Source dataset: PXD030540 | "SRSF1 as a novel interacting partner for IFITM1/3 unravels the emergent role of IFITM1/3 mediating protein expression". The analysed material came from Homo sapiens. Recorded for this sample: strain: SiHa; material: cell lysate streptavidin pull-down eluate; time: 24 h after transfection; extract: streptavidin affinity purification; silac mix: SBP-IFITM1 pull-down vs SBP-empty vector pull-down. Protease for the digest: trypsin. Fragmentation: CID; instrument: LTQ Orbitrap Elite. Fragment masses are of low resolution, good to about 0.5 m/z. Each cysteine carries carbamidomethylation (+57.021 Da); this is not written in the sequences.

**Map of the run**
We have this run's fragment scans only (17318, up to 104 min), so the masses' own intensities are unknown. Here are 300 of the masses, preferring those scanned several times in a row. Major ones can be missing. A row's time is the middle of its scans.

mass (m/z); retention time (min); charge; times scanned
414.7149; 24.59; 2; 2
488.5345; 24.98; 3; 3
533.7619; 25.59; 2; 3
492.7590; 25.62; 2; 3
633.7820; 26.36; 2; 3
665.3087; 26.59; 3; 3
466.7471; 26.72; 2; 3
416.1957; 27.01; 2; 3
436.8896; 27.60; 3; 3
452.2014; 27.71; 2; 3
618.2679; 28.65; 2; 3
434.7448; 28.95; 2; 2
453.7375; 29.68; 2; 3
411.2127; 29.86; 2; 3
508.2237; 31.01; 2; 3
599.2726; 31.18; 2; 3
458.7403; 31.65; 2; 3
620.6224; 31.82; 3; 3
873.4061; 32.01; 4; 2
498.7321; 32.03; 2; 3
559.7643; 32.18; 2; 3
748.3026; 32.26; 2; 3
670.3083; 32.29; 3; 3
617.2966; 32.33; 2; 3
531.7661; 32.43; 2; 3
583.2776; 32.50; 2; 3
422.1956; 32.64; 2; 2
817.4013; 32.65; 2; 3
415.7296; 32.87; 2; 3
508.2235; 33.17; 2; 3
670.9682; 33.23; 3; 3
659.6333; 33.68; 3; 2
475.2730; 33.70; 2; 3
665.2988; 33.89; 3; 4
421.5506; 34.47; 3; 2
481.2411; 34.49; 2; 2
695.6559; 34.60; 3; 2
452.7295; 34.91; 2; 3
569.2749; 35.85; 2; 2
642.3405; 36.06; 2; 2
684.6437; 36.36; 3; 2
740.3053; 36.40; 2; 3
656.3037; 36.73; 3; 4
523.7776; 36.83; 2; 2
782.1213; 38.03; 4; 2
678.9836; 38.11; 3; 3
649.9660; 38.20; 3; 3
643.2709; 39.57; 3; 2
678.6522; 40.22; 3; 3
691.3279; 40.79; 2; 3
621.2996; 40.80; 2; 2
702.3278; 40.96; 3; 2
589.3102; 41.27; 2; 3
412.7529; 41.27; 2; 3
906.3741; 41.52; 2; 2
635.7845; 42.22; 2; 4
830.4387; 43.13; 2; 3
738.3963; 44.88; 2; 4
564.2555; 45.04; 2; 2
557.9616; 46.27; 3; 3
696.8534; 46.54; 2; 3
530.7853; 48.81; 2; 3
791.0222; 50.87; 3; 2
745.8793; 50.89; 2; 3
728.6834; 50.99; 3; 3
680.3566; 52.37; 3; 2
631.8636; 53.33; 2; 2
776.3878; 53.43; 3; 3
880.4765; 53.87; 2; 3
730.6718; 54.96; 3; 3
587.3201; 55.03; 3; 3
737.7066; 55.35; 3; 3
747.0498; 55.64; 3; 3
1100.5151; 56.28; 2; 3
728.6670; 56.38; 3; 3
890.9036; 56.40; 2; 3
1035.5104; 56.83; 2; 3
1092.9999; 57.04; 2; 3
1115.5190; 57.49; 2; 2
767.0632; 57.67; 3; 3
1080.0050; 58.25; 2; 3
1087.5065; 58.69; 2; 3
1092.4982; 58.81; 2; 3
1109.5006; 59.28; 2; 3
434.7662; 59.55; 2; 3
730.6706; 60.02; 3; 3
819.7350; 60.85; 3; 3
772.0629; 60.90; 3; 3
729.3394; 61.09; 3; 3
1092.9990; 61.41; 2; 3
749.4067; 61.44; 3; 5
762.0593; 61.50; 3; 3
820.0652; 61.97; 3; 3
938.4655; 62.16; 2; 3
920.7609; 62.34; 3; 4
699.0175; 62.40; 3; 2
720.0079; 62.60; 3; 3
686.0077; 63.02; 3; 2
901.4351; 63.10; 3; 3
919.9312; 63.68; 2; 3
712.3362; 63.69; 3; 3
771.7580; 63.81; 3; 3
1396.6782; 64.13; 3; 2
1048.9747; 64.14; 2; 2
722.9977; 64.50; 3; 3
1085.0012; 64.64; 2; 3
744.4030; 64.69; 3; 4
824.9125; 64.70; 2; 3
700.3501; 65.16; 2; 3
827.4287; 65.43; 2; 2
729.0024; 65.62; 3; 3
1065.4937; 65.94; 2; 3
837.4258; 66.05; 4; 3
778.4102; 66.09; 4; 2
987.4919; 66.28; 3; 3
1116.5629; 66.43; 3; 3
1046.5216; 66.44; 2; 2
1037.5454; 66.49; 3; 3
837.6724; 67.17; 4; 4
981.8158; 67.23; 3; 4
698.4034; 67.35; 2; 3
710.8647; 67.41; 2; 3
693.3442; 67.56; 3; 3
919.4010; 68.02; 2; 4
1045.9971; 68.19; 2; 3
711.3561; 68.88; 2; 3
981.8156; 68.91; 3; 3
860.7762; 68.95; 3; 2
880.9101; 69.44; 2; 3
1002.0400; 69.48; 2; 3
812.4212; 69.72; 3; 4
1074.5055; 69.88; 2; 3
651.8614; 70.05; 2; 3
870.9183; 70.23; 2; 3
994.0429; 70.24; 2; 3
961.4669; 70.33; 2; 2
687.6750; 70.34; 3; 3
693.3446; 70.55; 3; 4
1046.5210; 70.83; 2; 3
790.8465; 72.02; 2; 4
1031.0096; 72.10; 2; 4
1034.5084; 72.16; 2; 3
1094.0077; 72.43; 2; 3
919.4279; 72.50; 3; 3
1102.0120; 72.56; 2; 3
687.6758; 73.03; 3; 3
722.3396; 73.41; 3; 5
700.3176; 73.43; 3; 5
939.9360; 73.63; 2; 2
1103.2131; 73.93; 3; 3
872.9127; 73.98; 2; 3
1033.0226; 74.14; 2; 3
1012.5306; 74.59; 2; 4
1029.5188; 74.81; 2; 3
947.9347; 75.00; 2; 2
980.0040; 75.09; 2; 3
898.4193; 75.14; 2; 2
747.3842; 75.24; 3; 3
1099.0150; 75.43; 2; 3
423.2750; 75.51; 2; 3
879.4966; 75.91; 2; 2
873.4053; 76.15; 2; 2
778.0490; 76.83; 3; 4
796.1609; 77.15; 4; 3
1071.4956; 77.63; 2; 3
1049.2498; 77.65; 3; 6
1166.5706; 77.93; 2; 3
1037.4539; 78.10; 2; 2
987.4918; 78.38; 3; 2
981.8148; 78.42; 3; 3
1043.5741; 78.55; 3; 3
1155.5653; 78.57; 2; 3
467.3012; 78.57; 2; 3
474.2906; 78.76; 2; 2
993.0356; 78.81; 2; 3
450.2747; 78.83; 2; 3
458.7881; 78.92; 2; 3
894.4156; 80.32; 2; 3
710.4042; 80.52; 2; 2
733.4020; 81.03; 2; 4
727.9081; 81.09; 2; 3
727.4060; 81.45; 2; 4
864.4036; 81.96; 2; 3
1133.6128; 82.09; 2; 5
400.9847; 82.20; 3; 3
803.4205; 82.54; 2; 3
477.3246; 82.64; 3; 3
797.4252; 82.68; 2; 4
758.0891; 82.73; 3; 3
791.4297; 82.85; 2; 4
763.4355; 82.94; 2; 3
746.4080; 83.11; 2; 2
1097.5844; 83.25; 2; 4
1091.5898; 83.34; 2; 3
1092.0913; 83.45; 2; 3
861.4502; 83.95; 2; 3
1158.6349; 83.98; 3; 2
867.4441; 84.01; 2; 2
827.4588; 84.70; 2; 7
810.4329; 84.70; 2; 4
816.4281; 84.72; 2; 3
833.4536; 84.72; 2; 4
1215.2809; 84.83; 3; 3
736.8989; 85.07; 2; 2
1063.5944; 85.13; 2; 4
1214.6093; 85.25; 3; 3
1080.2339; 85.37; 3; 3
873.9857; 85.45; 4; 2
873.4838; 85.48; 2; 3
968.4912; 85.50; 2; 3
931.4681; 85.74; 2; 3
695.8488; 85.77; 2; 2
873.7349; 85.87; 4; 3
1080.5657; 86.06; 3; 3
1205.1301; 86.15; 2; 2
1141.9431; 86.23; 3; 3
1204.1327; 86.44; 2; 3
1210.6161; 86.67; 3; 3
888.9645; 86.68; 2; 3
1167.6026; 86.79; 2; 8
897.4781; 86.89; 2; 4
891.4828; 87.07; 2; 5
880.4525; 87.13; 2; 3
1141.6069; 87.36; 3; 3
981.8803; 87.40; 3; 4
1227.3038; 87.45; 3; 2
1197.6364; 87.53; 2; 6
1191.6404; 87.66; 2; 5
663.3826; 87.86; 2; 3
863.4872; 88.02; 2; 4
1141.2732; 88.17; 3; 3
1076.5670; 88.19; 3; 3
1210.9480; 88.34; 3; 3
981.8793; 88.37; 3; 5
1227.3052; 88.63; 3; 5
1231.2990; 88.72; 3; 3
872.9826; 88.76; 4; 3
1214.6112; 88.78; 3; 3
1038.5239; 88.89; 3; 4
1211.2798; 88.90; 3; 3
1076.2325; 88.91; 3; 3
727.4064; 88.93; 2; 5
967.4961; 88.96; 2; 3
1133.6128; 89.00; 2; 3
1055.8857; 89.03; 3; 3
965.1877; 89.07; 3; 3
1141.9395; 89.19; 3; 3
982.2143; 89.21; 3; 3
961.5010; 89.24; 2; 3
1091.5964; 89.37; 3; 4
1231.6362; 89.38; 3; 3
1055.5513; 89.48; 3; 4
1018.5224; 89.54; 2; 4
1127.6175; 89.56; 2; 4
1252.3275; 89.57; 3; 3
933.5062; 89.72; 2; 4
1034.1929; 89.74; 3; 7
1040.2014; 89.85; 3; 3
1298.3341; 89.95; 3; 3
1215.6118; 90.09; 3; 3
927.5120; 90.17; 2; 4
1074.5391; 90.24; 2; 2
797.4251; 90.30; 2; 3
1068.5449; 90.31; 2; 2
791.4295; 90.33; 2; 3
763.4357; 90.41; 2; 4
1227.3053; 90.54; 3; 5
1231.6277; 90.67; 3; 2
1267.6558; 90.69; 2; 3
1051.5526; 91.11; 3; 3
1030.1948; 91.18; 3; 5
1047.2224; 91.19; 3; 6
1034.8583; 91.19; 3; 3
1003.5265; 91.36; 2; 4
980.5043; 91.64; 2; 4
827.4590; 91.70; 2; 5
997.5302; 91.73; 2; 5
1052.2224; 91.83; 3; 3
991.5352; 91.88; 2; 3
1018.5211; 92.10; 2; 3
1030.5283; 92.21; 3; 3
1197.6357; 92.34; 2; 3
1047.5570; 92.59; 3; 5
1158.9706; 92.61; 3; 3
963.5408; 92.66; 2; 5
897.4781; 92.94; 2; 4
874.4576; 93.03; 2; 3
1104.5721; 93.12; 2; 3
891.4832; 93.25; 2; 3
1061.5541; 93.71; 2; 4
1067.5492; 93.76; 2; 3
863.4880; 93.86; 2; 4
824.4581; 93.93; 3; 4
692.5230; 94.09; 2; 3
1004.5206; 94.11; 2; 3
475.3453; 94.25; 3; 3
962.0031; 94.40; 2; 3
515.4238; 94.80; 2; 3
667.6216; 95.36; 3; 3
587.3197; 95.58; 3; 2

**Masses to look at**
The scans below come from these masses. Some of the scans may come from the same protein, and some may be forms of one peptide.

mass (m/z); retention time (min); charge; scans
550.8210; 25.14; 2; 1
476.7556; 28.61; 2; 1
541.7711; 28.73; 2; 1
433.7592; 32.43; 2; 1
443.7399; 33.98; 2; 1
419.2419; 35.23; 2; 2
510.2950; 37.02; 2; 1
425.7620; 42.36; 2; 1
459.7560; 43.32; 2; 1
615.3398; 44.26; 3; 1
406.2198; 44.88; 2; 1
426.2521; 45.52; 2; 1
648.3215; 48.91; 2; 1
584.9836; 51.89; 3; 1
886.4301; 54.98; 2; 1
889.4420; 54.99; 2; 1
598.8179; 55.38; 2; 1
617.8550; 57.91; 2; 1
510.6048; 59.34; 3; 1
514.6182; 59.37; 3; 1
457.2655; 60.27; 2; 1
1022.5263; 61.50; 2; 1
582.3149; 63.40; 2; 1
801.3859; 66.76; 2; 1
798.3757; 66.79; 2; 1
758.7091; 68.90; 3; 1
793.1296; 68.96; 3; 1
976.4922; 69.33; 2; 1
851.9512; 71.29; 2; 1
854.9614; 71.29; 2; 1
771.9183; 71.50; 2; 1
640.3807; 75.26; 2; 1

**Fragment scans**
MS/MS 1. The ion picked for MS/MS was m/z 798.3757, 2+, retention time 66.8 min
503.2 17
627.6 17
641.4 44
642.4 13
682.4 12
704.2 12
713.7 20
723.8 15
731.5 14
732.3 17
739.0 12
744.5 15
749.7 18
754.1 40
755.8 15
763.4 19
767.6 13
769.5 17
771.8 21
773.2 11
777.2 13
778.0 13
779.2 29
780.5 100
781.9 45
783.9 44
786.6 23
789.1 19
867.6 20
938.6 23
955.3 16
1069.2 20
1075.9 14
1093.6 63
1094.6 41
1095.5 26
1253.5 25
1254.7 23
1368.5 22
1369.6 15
Best candidate: NLDCPELISEFMK 99%
What each peak is: y5 (641.4) | y6 (754.1) | y7 (867.6) | y9 (1093.6) | y10 (1253.5) | y10^2 (627.6) | y11 (1368.5) | b4 (503.2) | b8 (955.3) | b8-17 (938.6) | y5 M+1 (642.4) | y9 M+1 (1094.6) | y10 M+1 (1254.7) | y11 M+1 (1369.6)

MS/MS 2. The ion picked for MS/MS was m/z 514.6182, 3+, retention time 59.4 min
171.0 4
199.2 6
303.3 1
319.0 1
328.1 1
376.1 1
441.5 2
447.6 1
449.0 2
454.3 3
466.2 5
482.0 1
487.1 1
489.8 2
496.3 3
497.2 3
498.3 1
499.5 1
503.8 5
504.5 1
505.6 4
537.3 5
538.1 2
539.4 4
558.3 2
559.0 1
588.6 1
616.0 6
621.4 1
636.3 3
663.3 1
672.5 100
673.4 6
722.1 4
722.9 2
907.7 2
Best candidate: VVLDDK(+6.02)DYFLFR(+6.02) 99%
What each peak is: y9^2 (616.0) | y10^2 (672.5) | y11^2 (722.1) | b2 (199.2)

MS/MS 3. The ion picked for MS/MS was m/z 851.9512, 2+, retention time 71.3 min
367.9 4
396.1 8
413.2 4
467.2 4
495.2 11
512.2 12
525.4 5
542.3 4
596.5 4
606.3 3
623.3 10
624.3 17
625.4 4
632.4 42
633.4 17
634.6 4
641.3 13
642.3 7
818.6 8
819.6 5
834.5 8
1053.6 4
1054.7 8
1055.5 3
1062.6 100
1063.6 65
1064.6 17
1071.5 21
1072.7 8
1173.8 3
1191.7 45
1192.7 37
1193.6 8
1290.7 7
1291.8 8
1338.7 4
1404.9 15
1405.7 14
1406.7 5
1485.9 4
Best candidate: AAGVNVEPFWPGLFAK 99%
What each peak is: y6 (632.4) | y7 (818.6) | y9 (1062.6) | y10 (1191.7) | y10^2 (596.5) | y11 (1290.7) | y12 (1404.9) | b5 (413.2) | b6 (512.2) | b7 (641.3) | b10 (1071.5) | b13 (1338.7) | y10-18 (1173.8) | b5-17 (396.1) | b6-17 (495.2) | b7-18 (623.3) | b7-17 (624.3) | b10-18 (1053.6) | b10-17 (1054.7) | b7-17 M+1 (625.4) | y6 M+1 (633.4) | b7 M+1 (642.3) | y7 M+1 (819.6) | b10-17 M+1 (1055.5) | y9 M+1 (1063.6) | b10 M+1 (1072.7) | y10 M+1 (1192.7) | y12 M+1 (1405.7)

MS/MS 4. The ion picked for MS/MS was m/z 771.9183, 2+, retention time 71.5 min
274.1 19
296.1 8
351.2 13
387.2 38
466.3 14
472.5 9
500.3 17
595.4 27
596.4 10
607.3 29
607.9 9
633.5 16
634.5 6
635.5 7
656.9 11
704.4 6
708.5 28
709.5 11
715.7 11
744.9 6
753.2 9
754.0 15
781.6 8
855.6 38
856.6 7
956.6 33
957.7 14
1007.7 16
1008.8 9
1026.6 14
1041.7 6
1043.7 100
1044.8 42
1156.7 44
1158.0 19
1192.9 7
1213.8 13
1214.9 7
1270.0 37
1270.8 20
Best candidate: LCLISTFLEDGIR(+6.02) 99%
What each peak is: y3 (351.2) | y4 (466.3) | y5 (595.4) | y6 (708.5) | y7 (855.6) | y8 (956.6) | y9 (1043.7) | y10 (1156.7) | y11 (1270.0) | y11^2 (635.5) | y12^2 (715.7) | b2 (274.1) | b3 (387.2) | b4 (500.3) | b10 (1192.9) | y9-17 (1026.6) | a4 (472.5) | y5 M+1 (596.4) | y6 M+1 (709.5) | y7 M+1 (856.6) | y8 M+1 (957.7) | y9 M+1 (1044.8) | y11 M+1 (1270.8)

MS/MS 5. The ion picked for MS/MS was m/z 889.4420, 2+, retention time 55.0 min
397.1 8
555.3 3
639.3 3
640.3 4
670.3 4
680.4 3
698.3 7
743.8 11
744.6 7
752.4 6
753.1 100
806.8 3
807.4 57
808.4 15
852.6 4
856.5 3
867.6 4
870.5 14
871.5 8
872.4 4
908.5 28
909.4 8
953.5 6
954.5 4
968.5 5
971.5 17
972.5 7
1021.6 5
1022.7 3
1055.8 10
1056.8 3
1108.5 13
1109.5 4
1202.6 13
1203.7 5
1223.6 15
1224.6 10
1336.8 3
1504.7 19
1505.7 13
Best candidate: CIPALDSLTPANEDQK(+6.02) 99%
What each peak is: y5 (639.3) | y7 (807.4) | y8 (908.5) | y9 (1021.6) | y10 (1108.5) | y11 (1223.6) | y14 (1504.7) | y14^2 (753.1) | b5 (555.3) | b6 (670.3) | b8 (870.5) | b9 (971.5) | y14-18^2 (743.8) | b8-18 (852.6) | b9-18 (953.5) | y7 M+1 (808.4) | b8 M+1 (871.5) | y8 M+1 (909.4) | b9-18 M+1 (954.5) | b9 M+1 (972.5) | y9 M+1 (1022.7) | y10 M+1 (1109.5) | y11 M+1 (1224.6) | y14 M+1 (1505.7)

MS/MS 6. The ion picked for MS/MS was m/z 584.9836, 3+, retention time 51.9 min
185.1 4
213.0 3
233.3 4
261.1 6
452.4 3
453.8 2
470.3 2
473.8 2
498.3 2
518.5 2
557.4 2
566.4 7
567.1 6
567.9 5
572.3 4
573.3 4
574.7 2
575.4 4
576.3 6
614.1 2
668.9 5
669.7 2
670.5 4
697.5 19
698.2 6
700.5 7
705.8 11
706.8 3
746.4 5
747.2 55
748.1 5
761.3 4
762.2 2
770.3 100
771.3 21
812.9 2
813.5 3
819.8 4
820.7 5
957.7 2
Best candidate: IFVGGLPYHTTDASLR(+6.02) 99%
What each peak is: y4 (452.4) | y12^2 (668.9) | y13^2 (697.5) | y14^2 (747.2) | y15^2 (820.7) | b2 (261.1) | a2 (233.3)

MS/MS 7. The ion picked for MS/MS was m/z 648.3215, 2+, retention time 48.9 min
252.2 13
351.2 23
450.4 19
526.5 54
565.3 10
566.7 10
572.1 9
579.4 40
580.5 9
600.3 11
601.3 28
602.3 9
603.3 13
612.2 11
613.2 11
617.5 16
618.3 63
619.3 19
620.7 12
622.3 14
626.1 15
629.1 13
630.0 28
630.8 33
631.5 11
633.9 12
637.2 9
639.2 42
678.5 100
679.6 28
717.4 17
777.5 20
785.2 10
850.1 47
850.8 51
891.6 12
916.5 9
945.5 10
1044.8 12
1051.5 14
Best candidate: DECNVVEVVAR(+6.02) 99%
What each peak is: y2 (252.2) | y3 (351.2) | y4 (450.4) | y5 (579.4) | y6 (678.5) | y7 (777.5) | y8 (891.6) | y9 (1051.5) | y9^2 (526.5) | b5 (618.3) | b6 (717.4) | b8 (945.5) | b5-18 (600.3) | b5-17 (601.3) | p-18^2 (639.2) | y5 M+1 (580.5) | b5-17 M+1 (602.3) | b5 M+1 (619.3) | y6 M+1 (679.6)

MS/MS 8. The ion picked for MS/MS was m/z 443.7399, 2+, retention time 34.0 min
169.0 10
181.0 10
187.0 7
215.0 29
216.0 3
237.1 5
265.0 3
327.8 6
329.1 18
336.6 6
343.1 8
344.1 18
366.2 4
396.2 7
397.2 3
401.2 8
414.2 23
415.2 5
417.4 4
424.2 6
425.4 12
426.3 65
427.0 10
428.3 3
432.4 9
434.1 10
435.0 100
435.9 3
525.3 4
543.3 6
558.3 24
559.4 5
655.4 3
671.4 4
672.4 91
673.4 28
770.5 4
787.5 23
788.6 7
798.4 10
Best candidate: VDNLTYR(+6.02) 99%
What each peak is: y1 (181.0) | y2 (344.1) | y4 (558.3) | y5 (672.4) | y5^2 (336.6) | y6 (787.5) | b2 (215.0) | b3 (329.1) | b5 (543.3) | y3-17 (428.3) | y5-17 (655.4) | b4-18 (424.2) | b5-18 (525.3) | a2 (187.0) | a4 (414.2) | p-18^2 (435.0) | y4 M+1 (559.4) | y5 M+1 (673.4) | y6 M+1 (788.6)

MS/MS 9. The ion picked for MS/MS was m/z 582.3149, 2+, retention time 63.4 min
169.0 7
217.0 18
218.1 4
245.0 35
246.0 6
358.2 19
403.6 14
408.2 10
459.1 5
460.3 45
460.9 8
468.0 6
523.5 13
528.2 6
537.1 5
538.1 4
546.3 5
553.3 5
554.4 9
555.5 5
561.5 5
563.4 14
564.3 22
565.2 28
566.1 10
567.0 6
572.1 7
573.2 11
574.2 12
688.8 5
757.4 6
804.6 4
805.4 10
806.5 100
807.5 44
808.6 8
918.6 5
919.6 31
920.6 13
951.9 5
Best candidate: IMLPWDPTGK(+6.02) 70%
What each peak is: y4 (408.2) | y5 (523.5) | y7 (806.5) | y7^2 (403.6) | y8 (919.6) | y8^2 (460.3) | b2 (245.0) | b3 (358.2) | a2 (217.0) | p-18^2 (573.2) | p-17^2 (574.2) | y7 M+1 (807.5) | y8 M+1 (920.6)

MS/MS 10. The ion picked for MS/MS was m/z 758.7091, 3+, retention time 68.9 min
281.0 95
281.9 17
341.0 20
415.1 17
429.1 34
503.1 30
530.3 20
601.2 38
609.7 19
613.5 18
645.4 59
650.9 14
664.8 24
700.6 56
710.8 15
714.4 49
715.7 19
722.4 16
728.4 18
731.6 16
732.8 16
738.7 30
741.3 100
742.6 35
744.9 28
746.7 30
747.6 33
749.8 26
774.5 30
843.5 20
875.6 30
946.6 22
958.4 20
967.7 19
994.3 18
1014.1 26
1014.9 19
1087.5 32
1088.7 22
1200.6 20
Best candidate: TQLEELEDELQATEDAK(+43.01)LR 90%
What each peak is: y4 (530.3) | y5 (645.4) | y6 (774.5) | y7 (875.6) | y8 (946.6) | b6 (714.4) | b7 (843.5) | b8 (958.4) | b9 (1087.5) | b10 (1200.6) | b11^2 (664.8) | b12^2 (700.6) | b17^2 (994.3) | y17-18^2 (1014.1) | b10^2 or b5 (601.2)

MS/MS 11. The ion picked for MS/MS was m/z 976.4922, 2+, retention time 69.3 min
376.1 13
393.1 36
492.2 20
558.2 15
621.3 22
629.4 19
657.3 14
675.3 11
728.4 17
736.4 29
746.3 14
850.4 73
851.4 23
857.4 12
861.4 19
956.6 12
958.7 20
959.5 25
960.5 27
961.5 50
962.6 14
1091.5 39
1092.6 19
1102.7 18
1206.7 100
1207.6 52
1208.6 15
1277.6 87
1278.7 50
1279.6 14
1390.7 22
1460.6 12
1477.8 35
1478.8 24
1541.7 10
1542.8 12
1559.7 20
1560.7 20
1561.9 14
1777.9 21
Best candidate: VFEVSLADLQNDEVAFR 99%
What each peak is: y3 (393.1) | y4 (492.2) | y5 (621.3) | y6 (736.4) | y7 (850.4) | y9 (1091.5) | y10 (1206.7) | y11 (1277.6) | y12 (1390.7) | y13 (1477.8) | b3 (376.1) | b6 (675.3) | b7 (746.3) | b8 (861.4) | b10 (1102.7) | b13 (1460.6) | b14 (1559.7) | b16 (1777.9) | y8-18 (960.5) | b6-18 (657.3) | b7-18 (728.4) | b9-18 (956.6) | b14-18 (1541.7) | b14-17 (1542.8) | y7 M+1 (851.4) | y9 M+1 (1092.6) | y10 M+1 (1207.6) | y11 M+1 (1278.7) | y13 M+1 (1478.8) | b14 M+1 (1560.7)

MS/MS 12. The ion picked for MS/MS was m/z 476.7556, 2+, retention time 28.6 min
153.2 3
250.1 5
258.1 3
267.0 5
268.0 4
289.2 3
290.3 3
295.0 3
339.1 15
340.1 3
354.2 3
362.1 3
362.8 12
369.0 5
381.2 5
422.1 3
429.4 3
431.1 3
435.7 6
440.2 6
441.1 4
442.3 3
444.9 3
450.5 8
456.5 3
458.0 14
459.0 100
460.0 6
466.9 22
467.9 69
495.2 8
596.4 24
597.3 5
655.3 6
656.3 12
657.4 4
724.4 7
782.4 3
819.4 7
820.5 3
Best candidate: EVQTNDLK(+6.02) 99%
What each peak is: y1 (153.2) | y3 (381.2) | y4 (495.2) | y5 (596.4) | y6 (724.4) | y6^2 (362.8) | b4 (458.0) | b3-18 (339.1) | b4-18 (440.2) | b7-18 (782.4) | p-18^2 (467.9) | y5 M+1 (597.3)

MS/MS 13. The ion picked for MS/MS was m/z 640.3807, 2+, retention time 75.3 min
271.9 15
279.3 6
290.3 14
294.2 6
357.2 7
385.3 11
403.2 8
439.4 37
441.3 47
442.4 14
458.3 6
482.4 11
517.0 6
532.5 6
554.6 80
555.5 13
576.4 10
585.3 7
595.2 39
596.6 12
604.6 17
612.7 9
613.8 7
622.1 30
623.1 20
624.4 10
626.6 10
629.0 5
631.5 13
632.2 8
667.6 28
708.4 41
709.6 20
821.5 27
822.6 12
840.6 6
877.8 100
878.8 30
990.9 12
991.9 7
Best candidate: ECLPLIIFLR(+6.02) 99%
What each peak is: y3 (441.3) | y4 (554.6) | y5 (667.6) | y7 (877.8) | y7^2 (439.4) | y8 (990.9) | b2 (290.3) | b3 (403.2) | b3-18 (385.3) | b4-18 (482.4) | p-18^2 (631.5) | y3 M+1 (442.4) | y4 M+1 (555.5) | y7 M+1 (878.8) | y8 M+1 (991.9)

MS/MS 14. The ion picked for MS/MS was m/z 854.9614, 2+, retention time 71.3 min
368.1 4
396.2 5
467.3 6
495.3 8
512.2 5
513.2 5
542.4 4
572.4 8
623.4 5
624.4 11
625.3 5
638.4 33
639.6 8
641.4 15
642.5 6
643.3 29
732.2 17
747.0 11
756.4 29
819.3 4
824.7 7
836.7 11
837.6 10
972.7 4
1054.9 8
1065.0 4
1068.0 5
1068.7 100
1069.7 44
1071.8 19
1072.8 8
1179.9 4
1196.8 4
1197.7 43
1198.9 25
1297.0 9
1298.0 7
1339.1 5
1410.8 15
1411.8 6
Compared with scan 3, this peptide measures about 6.02 Da heavier. Shared peaks include that scan's b6, b7 and b10. Shifted by that mass: scan 3's y6 to 638.4, y7 to 824.7, y9 to 1068.7, y10 to 1197.7, y11 to 1297.0.
Best candidate: AAGVNVEPFWPGLFAK(+6.02) 99%
What each peak is: y6 (638.4) | y7 (824.7) | y9 (1068.7) | y10 (1197.7) | y11 (1297.0) | y12 (1410.8) | b6 (512.2) | b7 (641.4) | b10 (1071.8) | y4-17 (467.3) | y10-18 (1179.9) | b5-17 (396.2) | b6-17 (495.3) | b7-18 (623.4) | b7-17 (624.4) | b7-17 M+1 (625.3) | y6 M+1 (639.6) | b7 M+1 (642.5) | y9 M+1 (1069.7) | b10 M+1 (1072.8) | y10 M+1 (1198.9) | y11 M+1 (1298.0) | y12 M+1 (1411.8)

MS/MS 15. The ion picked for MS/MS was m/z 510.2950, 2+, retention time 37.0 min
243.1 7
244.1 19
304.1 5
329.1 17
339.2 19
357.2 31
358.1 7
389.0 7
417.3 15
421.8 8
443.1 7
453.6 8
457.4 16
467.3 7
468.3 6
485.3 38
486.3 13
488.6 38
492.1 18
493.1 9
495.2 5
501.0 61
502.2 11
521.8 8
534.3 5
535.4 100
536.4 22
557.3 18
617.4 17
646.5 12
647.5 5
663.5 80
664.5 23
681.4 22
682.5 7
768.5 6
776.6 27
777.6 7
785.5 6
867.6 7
Best candidate: GGEIQPVSVK(+6.02) 99%
What each peak is: y5 (535.4) | y6 (663.5) | y7 (776.6) | y7^2 (389.0) | y8^2 (453.6) | b3 (244.1) | b4 (357.2) | b5 (485.3) | b7 (681.4) | b8 (768.5) | b9 (867.6) | y6-17 (646.5) | b5-18 (467.3) | a4 (329.1) | y3 or b4-18 (339.2) | p-18^2 (501.0) | b4 M+1 (358.1) | b5 M+1 (486.3) | y5 M+1 (536.4) | y6-17 M+1 (647.5) | y6 M+1 (664.5) | b7 M+1 (682.5) | y7 M+1 (777.6)

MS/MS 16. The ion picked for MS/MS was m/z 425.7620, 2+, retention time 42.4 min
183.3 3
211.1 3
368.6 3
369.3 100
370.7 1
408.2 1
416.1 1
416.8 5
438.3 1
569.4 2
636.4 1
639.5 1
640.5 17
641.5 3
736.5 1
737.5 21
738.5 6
Best candidate: IPAMTIAK(+6.02) 99%
What each peak is: y6 (640.5) | y7 (737.5) | y7^2 (369.3) | b2 (211.1) | a2 (183.3) | p-18^2 (416.8) | y6 M+1 (641.5) | y7 M+1 (738.5)

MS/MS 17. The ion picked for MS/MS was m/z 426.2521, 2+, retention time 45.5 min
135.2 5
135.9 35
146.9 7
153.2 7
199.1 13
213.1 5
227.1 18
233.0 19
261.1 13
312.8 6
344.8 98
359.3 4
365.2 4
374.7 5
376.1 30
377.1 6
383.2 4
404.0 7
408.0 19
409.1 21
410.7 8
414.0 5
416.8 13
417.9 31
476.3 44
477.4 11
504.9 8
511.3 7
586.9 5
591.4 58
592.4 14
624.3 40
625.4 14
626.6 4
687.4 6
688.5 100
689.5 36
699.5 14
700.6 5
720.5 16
Best candidate: YPDPLIK(+6.02) 98%
What each peak is: y1 (153.2) | y4 (476.3) | y5 (591.4) | y6 (688.5) | y6^2 (344.8) | b2 (261.1) | b3 (376.1) | b6 (699.5) | y1-18 (135.2) | a2 (233.0) | b3 M+1 (377.1) | y4 M+1 (477.4) | y5 M+1 (592.4) | y6 M+1 (689.5) | b6 M+1 (700.6)

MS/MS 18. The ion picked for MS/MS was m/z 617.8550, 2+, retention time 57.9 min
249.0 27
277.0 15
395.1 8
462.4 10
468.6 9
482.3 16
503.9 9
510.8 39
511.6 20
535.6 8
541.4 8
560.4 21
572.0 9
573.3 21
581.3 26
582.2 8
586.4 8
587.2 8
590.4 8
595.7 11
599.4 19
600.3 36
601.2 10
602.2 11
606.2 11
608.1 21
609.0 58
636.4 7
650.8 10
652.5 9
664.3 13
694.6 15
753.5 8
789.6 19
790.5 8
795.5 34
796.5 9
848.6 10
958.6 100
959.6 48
Best candidate: YLYTLVITDK(+6.02) 99%
What each peak is: y4 (482.3) | y5 (581.3) | y7 (795.5) | y8 (958.6) | b4 (541.4) | b6 (753.5) | b5-18 (636.4) | b7-18 (848.6) | p-18^2 (609.0) | y5 M+1 (582.2) | y7 M+1 (796.5) | y8 M+1 (959.6)

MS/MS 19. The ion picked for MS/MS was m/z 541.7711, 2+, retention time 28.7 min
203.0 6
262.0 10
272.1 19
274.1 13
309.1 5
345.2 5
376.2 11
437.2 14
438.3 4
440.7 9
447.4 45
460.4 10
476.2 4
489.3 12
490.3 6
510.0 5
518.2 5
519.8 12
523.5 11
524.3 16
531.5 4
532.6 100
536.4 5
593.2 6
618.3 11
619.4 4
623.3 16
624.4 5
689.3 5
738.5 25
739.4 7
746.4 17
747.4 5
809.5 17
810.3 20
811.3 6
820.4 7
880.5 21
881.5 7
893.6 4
Best candidate: MAAADSVQQR(+6.02) 99%
What each peak is: y2 (309.1) | y3 (437.2) | y4 (536.4) | y5 (623.3) | y6 (738.5) | y7 (809.5) | y8 (880.5) | y8^2 (440.7) | y9^2 (476.2) | b2 (203.0) | b3 (274.1) | b4 (345.2) | b5 (460.4) | y4-18 (518.2) | a7 (618.3) | a8 (746.4) | p-18^2 (532.6) | y3 M+1 (438.3) | y5 M+1 (624.4) | y6 M+1 (739.4) | y8 M+1 (881.5)

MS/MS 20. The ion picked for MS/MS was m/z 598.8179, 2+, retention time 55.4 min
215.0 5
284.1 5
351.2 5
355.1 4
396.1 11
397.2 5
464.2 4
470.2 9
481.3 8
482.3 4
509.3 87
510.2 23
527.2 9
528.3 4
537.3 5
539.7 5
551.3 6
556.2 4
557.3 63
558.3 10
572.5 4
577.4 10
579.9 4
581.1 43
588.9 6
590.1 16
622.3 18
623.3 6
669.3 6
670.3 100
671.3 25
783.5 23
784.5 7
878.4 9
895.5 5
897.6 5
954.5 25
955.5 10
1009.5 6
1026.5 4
Best candidate: EIGNIISDAMK(+6.02) 99%
What each peak is: y2 (284.1) | y3 (355.1) | y4 (470.2) | y5 (557.3) | y6 (670.3) | y7 (783.5) | y8 (897.6) | y9 (954.5) | b5 (527.2) | b4-18 (396.1) | b5-18 (509.3) | b6-18 (622.3) | b9-18 (895.5) | b10-18 (1026.5) | a2 (215.0) | p-18^2 (590.1) | b5 M+1 (528.3) | y5 M+1 (558.3) | y6 M+1 (671.3) | y7 M+1 (784.5) | y9 M+1 (955.5)

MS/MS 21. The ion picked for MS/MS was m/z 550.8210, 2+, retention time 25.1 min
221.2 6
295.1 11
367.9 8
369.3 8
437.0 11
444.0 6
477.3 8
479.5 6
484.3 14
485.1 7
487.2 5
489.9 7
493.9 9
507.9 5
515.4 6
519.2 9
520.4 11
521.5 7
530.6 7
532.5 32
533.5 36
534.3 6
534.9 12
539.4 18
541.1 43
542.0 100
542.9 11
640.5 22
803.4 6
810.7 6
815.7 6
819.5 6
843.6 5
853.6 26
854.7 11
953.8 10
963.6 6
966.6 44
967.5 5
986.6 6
Best candidate: K(+6.02)LNVTEQEK(+6.02) 98%
What each peak is: y4 (539.4) | y5 (640.5) | y7 (853.6) | y8 (966.6) | y8^2 (484.3) | b7 (819.5) | p-18^2 (542.0) | y7 M+1 (854.7) | y8 M+1 (967.5)

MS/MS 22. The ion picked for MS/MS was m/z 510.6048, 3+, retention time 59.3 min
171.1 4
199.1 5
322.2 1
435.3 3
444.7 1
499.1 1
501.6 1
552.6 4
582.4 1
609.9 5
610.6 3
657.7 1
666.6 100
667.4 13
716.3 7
Relative to scan 2, this peptide measures about 12.04 Da lighter. The peaks in common include scan 2's b2. Moved by the same mass, divided by the ion's charge: scan 2's y9^2 to 609.9, y10^2 to 666.6, y11^2 to 716.3.
Best candidate: VVLDDKDYFLFR 99%
What each peak is: y2 (322.2) | y3 (435.3) | y4 (582.4) | y8^2 (552.6) | y9^2 (609.9) | y10^2 (666.6) | y11^2 (716.3) | b2 (199.1) | a2 (171.1)

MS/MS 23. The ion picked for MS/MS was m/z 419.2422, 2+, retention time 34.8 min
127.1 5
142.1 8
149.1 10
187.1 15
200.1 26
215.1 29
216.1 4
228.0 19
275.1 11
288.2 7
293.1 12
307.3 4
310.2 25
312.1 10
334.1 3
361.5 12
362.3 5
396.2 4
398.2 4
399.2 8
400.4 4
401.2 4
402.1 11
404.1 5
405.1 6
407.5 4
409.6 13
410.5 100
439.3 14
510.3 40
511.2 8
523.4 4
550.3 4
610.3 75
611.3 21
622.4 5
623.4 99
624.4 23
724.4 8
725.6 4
Best candidate: LTIAEER(+6.02) 99%
What each peak is: y3 (439.3) | y4 (510.3) | y5 (623.4) | y5^2 (312.1) | y6 (724.4) | b2 (215.1) | b4 (399.2) | y2-17 (293.1) | a2 (187.1) | y2 or b3-18 (310.2) | p-18^2 (410.5) | y4 M+1 (511.2) | y5 M+1 (624.4) | y6 M+1 (725.6)

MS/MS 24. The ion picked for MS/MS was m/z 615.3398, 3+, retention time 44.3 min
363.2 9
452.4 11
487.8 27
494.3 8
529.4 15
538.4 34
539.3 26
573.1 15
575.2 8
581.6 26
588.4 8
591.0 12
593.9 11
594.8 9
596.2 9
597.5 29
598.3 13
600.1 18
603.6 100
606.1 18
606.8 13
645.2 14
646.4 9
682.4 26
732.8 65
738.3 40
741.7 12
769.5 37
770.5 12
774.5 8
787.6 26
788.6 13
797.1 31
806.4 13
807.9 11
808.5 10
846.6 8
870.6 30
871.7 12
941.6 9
Best candidate: VK(+6.02)EPSVQEATSTSDILK(+6.02) 99%
What each peak is: y4 (494.3) | y6 (682.4) | y7 (769.5) | y8 (870.6) | y9 (941.6) | y11^2 (600.1) | y14^2 (741.7) | b3 (363.2) | b7 (774.5) | b8^2 (452.4) | b9^2 (487.8) | b10^2 (538.4) | b16^2 (846.6) | y15-18^2 (797.1) | b5-18 or b10-18^2 (529.4) | y7 M+1 (770.5) | y8 M+1 (871.7)

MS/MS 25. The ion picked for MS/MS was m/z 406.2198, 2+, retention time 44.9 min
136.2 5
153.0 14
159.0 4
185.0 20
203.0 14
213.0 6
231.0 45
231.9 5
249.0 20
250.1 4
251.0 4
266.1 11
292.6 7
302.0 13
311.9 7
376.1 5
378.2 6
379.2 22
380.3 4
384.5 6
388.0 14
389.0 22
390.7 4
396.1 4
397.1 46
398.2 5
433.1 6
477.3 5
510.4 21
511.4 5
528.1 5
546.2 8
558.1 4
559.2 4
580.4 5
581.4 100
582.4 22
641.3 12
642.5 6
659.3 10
Best candidate: DDAMLLK(+6.02) 99%
What each peak is: y1 (153.0) | y2 (266.1) | y3 (379.2) | y4 (510.4) | y5 (581.4) | b2 (231.0) | b3 (302.0) | b4 (433.1) | b5 (546.2) | b6 (659.3) | y1-17 (136.2) | b2-18 (213.0) | b5-18 (528.1) | b6-18 (641.3) | a2 (203.0) | p-18^2 (397.1) | y3 M+1 (380.3) | y4 M+1 (511.4) | y5 M+1 (582.4) | b6-18 M+1 (642.5)

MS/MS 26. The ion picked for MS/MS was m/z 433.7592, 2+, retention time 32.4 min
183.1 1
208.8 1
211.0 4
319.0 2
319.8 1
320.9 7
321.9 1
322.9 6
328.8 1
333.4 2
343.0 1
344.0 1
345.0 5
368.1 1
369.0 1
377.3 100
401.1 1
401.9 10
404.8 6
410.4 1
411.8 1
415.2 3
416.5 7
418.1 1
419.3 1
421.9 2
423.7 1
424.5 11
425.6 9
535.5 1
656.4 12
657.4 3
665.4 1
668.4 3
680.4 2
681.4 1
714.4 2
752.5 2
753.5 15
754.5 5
Best candidate: IPAM(+15.99)TIAK(+6.02) 25%
What each peak is: y6 (656.4) | y7 (753.5) | y7^2 (377.3) | b7 (714.4) | p-18^2 (424.5) | y6 M+1 (657.4) | y7 M+1 (754.5)

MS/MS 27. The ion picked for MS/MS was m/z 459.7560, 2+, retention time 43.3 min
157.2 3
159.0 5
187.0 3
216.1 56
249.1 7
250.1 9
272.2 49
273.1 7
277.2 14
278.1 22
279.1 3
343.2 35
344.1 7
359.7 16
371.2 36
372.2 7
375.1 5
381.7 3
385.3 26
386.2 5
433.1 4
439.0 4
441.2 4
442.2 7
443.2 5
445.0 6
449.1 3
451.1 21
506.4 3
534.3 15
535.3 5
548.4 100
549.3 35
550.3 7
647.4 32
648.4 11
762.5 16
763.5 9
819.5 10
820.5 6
Best candidate: VGDVYIPR 99%
What each peak is: y3 (385.3) | y4 (548.4) | y5 (647.4) | y6 (762.5) | y6^2 (381.7) | y7 (819.5) | b4 (371.2) | b5 (534.3) | a5 (506.4) | b3 or y2 (272.2) | p-18^2 (451.1) | b4 M+1 (372.2) | y3 M+1 (386.2) | b5 M+1 (535.3) | y4 M+1 (549.3) | y5 M+1 (648.4) | y6 M+1 (763.5) | y7 M+1 (820.5)

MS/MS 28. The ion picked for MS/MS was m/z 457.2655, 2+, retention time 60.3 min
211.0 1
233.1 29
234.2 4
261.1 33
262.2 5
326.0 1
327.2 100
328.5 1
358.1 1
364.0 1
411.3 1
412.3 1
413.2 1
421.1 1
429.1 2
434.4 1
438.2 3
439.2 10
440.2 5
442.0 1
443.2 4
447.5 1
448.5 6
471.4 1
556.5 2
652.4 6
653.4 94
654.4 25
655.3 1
Best candidate: FLPLFDR(+6.02) 95%
What each peak is: y3 (443.2) | y5 (653.4) | y5^2 (327.2) | b2 (261.1) | a2 (233.1) | p-18^2 (448.5) | y5 M+1 (654.4)

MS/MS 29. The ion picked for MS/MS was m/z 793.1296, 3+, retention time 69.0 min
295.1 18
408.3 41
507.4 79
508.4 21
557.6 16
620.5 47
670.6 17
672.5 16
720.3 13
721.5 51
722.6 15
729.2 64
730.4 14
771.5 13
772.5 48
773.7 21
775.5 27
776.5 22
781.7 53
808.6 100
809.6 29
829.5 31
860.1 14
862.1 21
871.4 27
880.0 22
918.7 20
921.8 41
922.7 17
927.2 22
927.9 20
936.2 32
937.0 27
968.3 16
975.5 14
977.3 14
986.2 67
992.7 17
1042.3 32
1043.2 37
Best candidate: K(+6.02)PLVIIAEDVDGEALSTLVLNR(+6.02) 90%
What each peak is: y2 (295.1) | y3 (408.3) | y4 (507.4) | y5 (620.5) | y6 (721.5) | y7 (808.6) | y8 (921.8) | y9 (992.7) | b5 (557.6) | b6 (670.6) | b14^2 (729.2) | b18^2 (936.2) | b20^2 (1042.3) | b18-18^2 (927.2) | y4 M+1 (508.4) | y6 M+1 (722.6) | y7 M+1 (809.6) | y8 M+1 (922.7)

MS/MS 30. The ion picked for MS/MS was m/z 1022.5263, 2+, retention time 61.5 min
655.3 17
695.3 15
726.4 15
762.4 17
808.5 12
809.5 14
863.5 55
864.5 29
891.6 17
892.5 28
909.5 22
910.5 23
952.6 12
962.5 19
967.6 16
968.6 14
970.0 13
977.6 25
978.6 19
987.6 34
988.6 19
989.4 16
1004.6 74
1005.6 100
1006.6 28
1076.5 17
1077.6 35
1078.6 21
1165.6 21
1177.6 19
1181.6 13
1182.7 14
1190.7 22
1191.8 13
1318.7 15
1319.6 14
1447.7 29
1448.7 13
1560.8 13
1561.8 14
Best candidate: IQEIIEQLDVTTSEYEK(+6.02) 99%
What each peak is: y6 (762.4) | y7 (863.5) | y8 (962.5) | y9 (1077.6) | y10 (1190.7) | y11 (1318.7) | y12 (1447.7) | y13 (1560.8) | b6 (726.4) | b8 (967.6) | b10 (1181.6) | y7 M+1 (864.5) | y9 M+1 (1078.6) | y10 M+1 (1191.8) | y11 M+1 (1319.6) | y12 M+1 (1448.7) | y13 M+1 (1561.8)

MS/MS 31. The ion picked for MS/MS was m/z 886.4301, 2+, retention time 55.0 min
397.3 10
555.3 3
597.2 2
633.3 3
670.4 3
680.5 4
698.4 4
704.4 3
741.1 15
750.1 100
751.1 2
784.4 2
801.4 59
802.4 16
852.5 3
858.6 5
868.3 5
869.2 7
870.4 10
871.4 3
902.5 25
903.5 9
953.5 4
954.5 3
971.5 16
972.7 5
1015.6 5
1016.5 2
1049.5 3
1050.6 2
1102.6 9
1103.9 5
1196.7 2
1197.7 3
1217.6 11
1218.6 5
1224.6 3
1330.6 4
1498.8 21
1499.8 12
Compared with scan 5, this peptide measures about 6.02 Da lighter. Shared peaks include that scan's b5, b6, b8 and b9. Shifted by that mass: scan 5's y5 to 633.3, y7 to 801.4, y8 to 902.5, y9 to 1015.6, y10 to 1102.6.
Best candidate: CIPALDSLTPANEDQK 99%
What each peak is: y5 (633.3) | y6 (704.4) | y7 (801.4) | y8 (902.5) | y9 (1015.6) | y10 (1102.6) | y11 (1217.6) | y12 (1330.6) | y14 (1498.8) | y14^2 (750.1) | b5 (555.3) | b6 (670.4) | b8 (870.4) | b9 (971.5) | y7-17 (784.4) | y14-18^2 (741.1) | b8-18 (852.5) | b9-18 (953.5) | y7 M+1 (802.4) | b8 M+1 (871.4) | y8 M+1 (903.5) | b9 M+1 (972.7) | y9 M+1 (1016.5) | y11 M+1 (1218.6) | y14 M+1 (1499.8)

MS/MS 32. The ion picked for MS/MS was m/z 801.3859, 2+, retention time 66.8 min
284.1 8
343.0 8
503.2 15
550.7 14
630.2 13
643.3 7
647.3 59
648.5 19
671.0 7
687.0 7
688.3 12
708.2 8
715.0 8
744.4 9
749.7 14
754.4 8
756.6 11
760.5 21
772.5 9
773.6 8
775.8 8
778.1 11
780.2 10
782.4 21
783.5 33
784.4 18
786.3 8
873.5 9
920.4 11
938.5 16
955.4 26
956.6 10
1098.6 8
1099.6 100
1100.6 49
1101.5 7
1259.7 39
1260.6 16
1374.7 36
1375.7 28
Against scan 1, this peptide measures about 6.02 Da heavier. Recurring here: that scan's b4 and b8. Moved by the same mass: scan 1's y5 to 647.3, y6 to 760.5, y7 to 873.5, y9 to 1099.6, y10 to 1259.7.
Best candidate: NLDCPELISEFMK(+6.02) 99%
What each peak is: y2 (284.1) | y5 (647.3) | y6 (760.5) | y7 (873.5) | y9 (1099.6) | y9^2 (550.7) | y10 (1259.7) | y11 (1374.7) | y12^2 (744.4) | b4 (503.2) | b8 (955.4) | b8-17 (938.5) | y10^2 or y5-17 (630.2) | y5 M+1 (648.5) | b8 M+1 (956.6) | y9 M+1 (1100.6) | y10 M+1 (1260.6) | y11 M+1 (1375.7)

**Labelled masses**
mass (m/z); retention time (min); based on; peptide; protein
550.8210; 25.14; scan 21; K(+6.02)LNVTEQEK(+6.02); ENO1
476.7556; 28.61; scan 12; EVQTNDLK(+6.02); RPS3A
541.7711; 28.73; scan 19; MAAADSVQQR(+6.02); SRRM1
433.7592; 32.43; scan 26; IPAM(+15.99)TIAK(+6.02) (only a guess); HSPD1, if the peptide is right
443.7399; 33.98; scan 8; VDNLTYR(+6.02); SRSF2 (or a close relative)
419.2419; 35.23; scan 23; LTIAEER(+6.02); RPS4X (or a close relative)
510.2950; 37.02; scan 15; GGEIQPVSVK(+6.02); HSPE1
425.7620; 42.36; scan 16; IPAMTIAK(+6.02); HSPD1
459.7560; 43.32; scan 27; VGDVYIPR; SRSF2 (or a close relative)
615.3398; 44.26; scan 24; VK(+6.02)EPSVQEATSTSDILK(+6.02); SRRM1
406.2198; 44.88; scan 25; DDAMLLK(+6.02); HSPD1
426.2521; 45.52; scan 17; YPDPLIK(+6.02); RPS4X (or a close relative)
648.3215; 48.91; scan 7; DECNVVEVVAR(+6.02); NPM3
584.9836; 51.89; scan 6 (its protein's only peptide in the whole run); IFVGGLPYHTTDASLR(+6.02); RBM24 (or a close relative) (rests on one peptide)
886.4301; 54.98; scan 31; CIPALDSLTPANEDQK; HSPD1
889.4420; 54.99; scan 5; CIPALDSLTPANEDQK(+6.02); HSPD1
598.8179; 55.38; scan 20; EIGNIISDAMK(+6.02); HSPD1
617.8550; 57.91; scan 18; YLYTLVITDK(+6.02); RPL38
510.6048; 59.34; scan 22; VVLDDKDYFLFR; HSPE1
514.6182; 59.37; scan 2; VVLDDK(+6.02)DYFLFR(+6.02); HSPE1
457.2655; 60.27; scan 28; FLPLFDR(+6.02); HSPE1
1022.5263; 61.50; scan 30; IQEIIEQLDVTTSEYEK(+6.02); HSPD1
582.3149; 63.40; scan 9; IMLPWDPTGK(+6.02) (uncertain); RPS3, if the peptide is right
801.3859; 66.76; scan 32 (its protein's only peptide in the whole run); NLDCPELISEFMK(+6.02); CBX5 (rests on one peptide)
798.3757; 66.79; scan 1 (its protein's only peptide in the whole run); NLDCPELISEFMK; CBX5 (rests on one peptide)
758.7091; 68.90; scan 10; TQLEELEDELQATEDAK(+43.01)LR; MYH9 (or a close relative)
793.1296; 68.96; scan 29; K(+6.02)PLVIIAEDVDGEALSTLVLNR(+6.02); HSPD1
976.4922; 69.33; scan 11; VFEVSLADLQNDEVAFR; RPS3A
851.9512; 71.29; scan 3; AAGVNVEPFWPGLFAK; RPLP1
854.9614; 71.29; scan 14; AAGVNVEPFWPGLFAK(+6.02); RPLP1
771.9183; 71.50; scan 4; LCLISTFLEDGIR(+6.02); SURF4
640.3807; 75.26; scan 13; ECLPLIIFLR(+6.02); RPS4X

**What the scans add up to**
- Scans 2, 15, 22 and 28: 3 peptides of 10 kDa heat shock protein, mitochondrial (HSPE1, P61604). These scans cover residues 9-15, 57-66 and 81-92 of its 102 residues.
- Scans 5, 16, 20, 25, 29, 30 and 31: 6 peptides of 60 kDa heat shock protein, mitochondrial (HSPD1, P10809). These scans cover residues 181-191, 269-290, 353-359, 371-387, 447-462 and 474-481 of its 573 residues. Scan 26 may belong here too.
- Scans 8 and 27: 2 peptides of Serine/arginine-rich splicing factor 2 (SRSF2, Q01130). These scans cover residues 18-24 and 40-47 of its 221 residues. Each could also come from a close relative.
- Scans 11 and 12: 2 peptides of Small ribosomal subunit protein eS1 (RPS3A, P61247). These scans cover residues 66-82 and 175-182 of its 264 residues.
- Scans 13, 17 and 23: 3 peptides of Small ribosomal subunit protein eS4, X isoform (RPS4X, P62701). These scans cover residues 40-49, 149-155 and 246-252 of its 263 residues. 2 of the peptides could also come from a close relative.
- Scans 19 and 24: 2 peptides of Serine/arginine repetitive matrix protein 1 (SRRM1, Q8IYB3). These scans cover residues 230-246 and 473-482 of its 904 residues.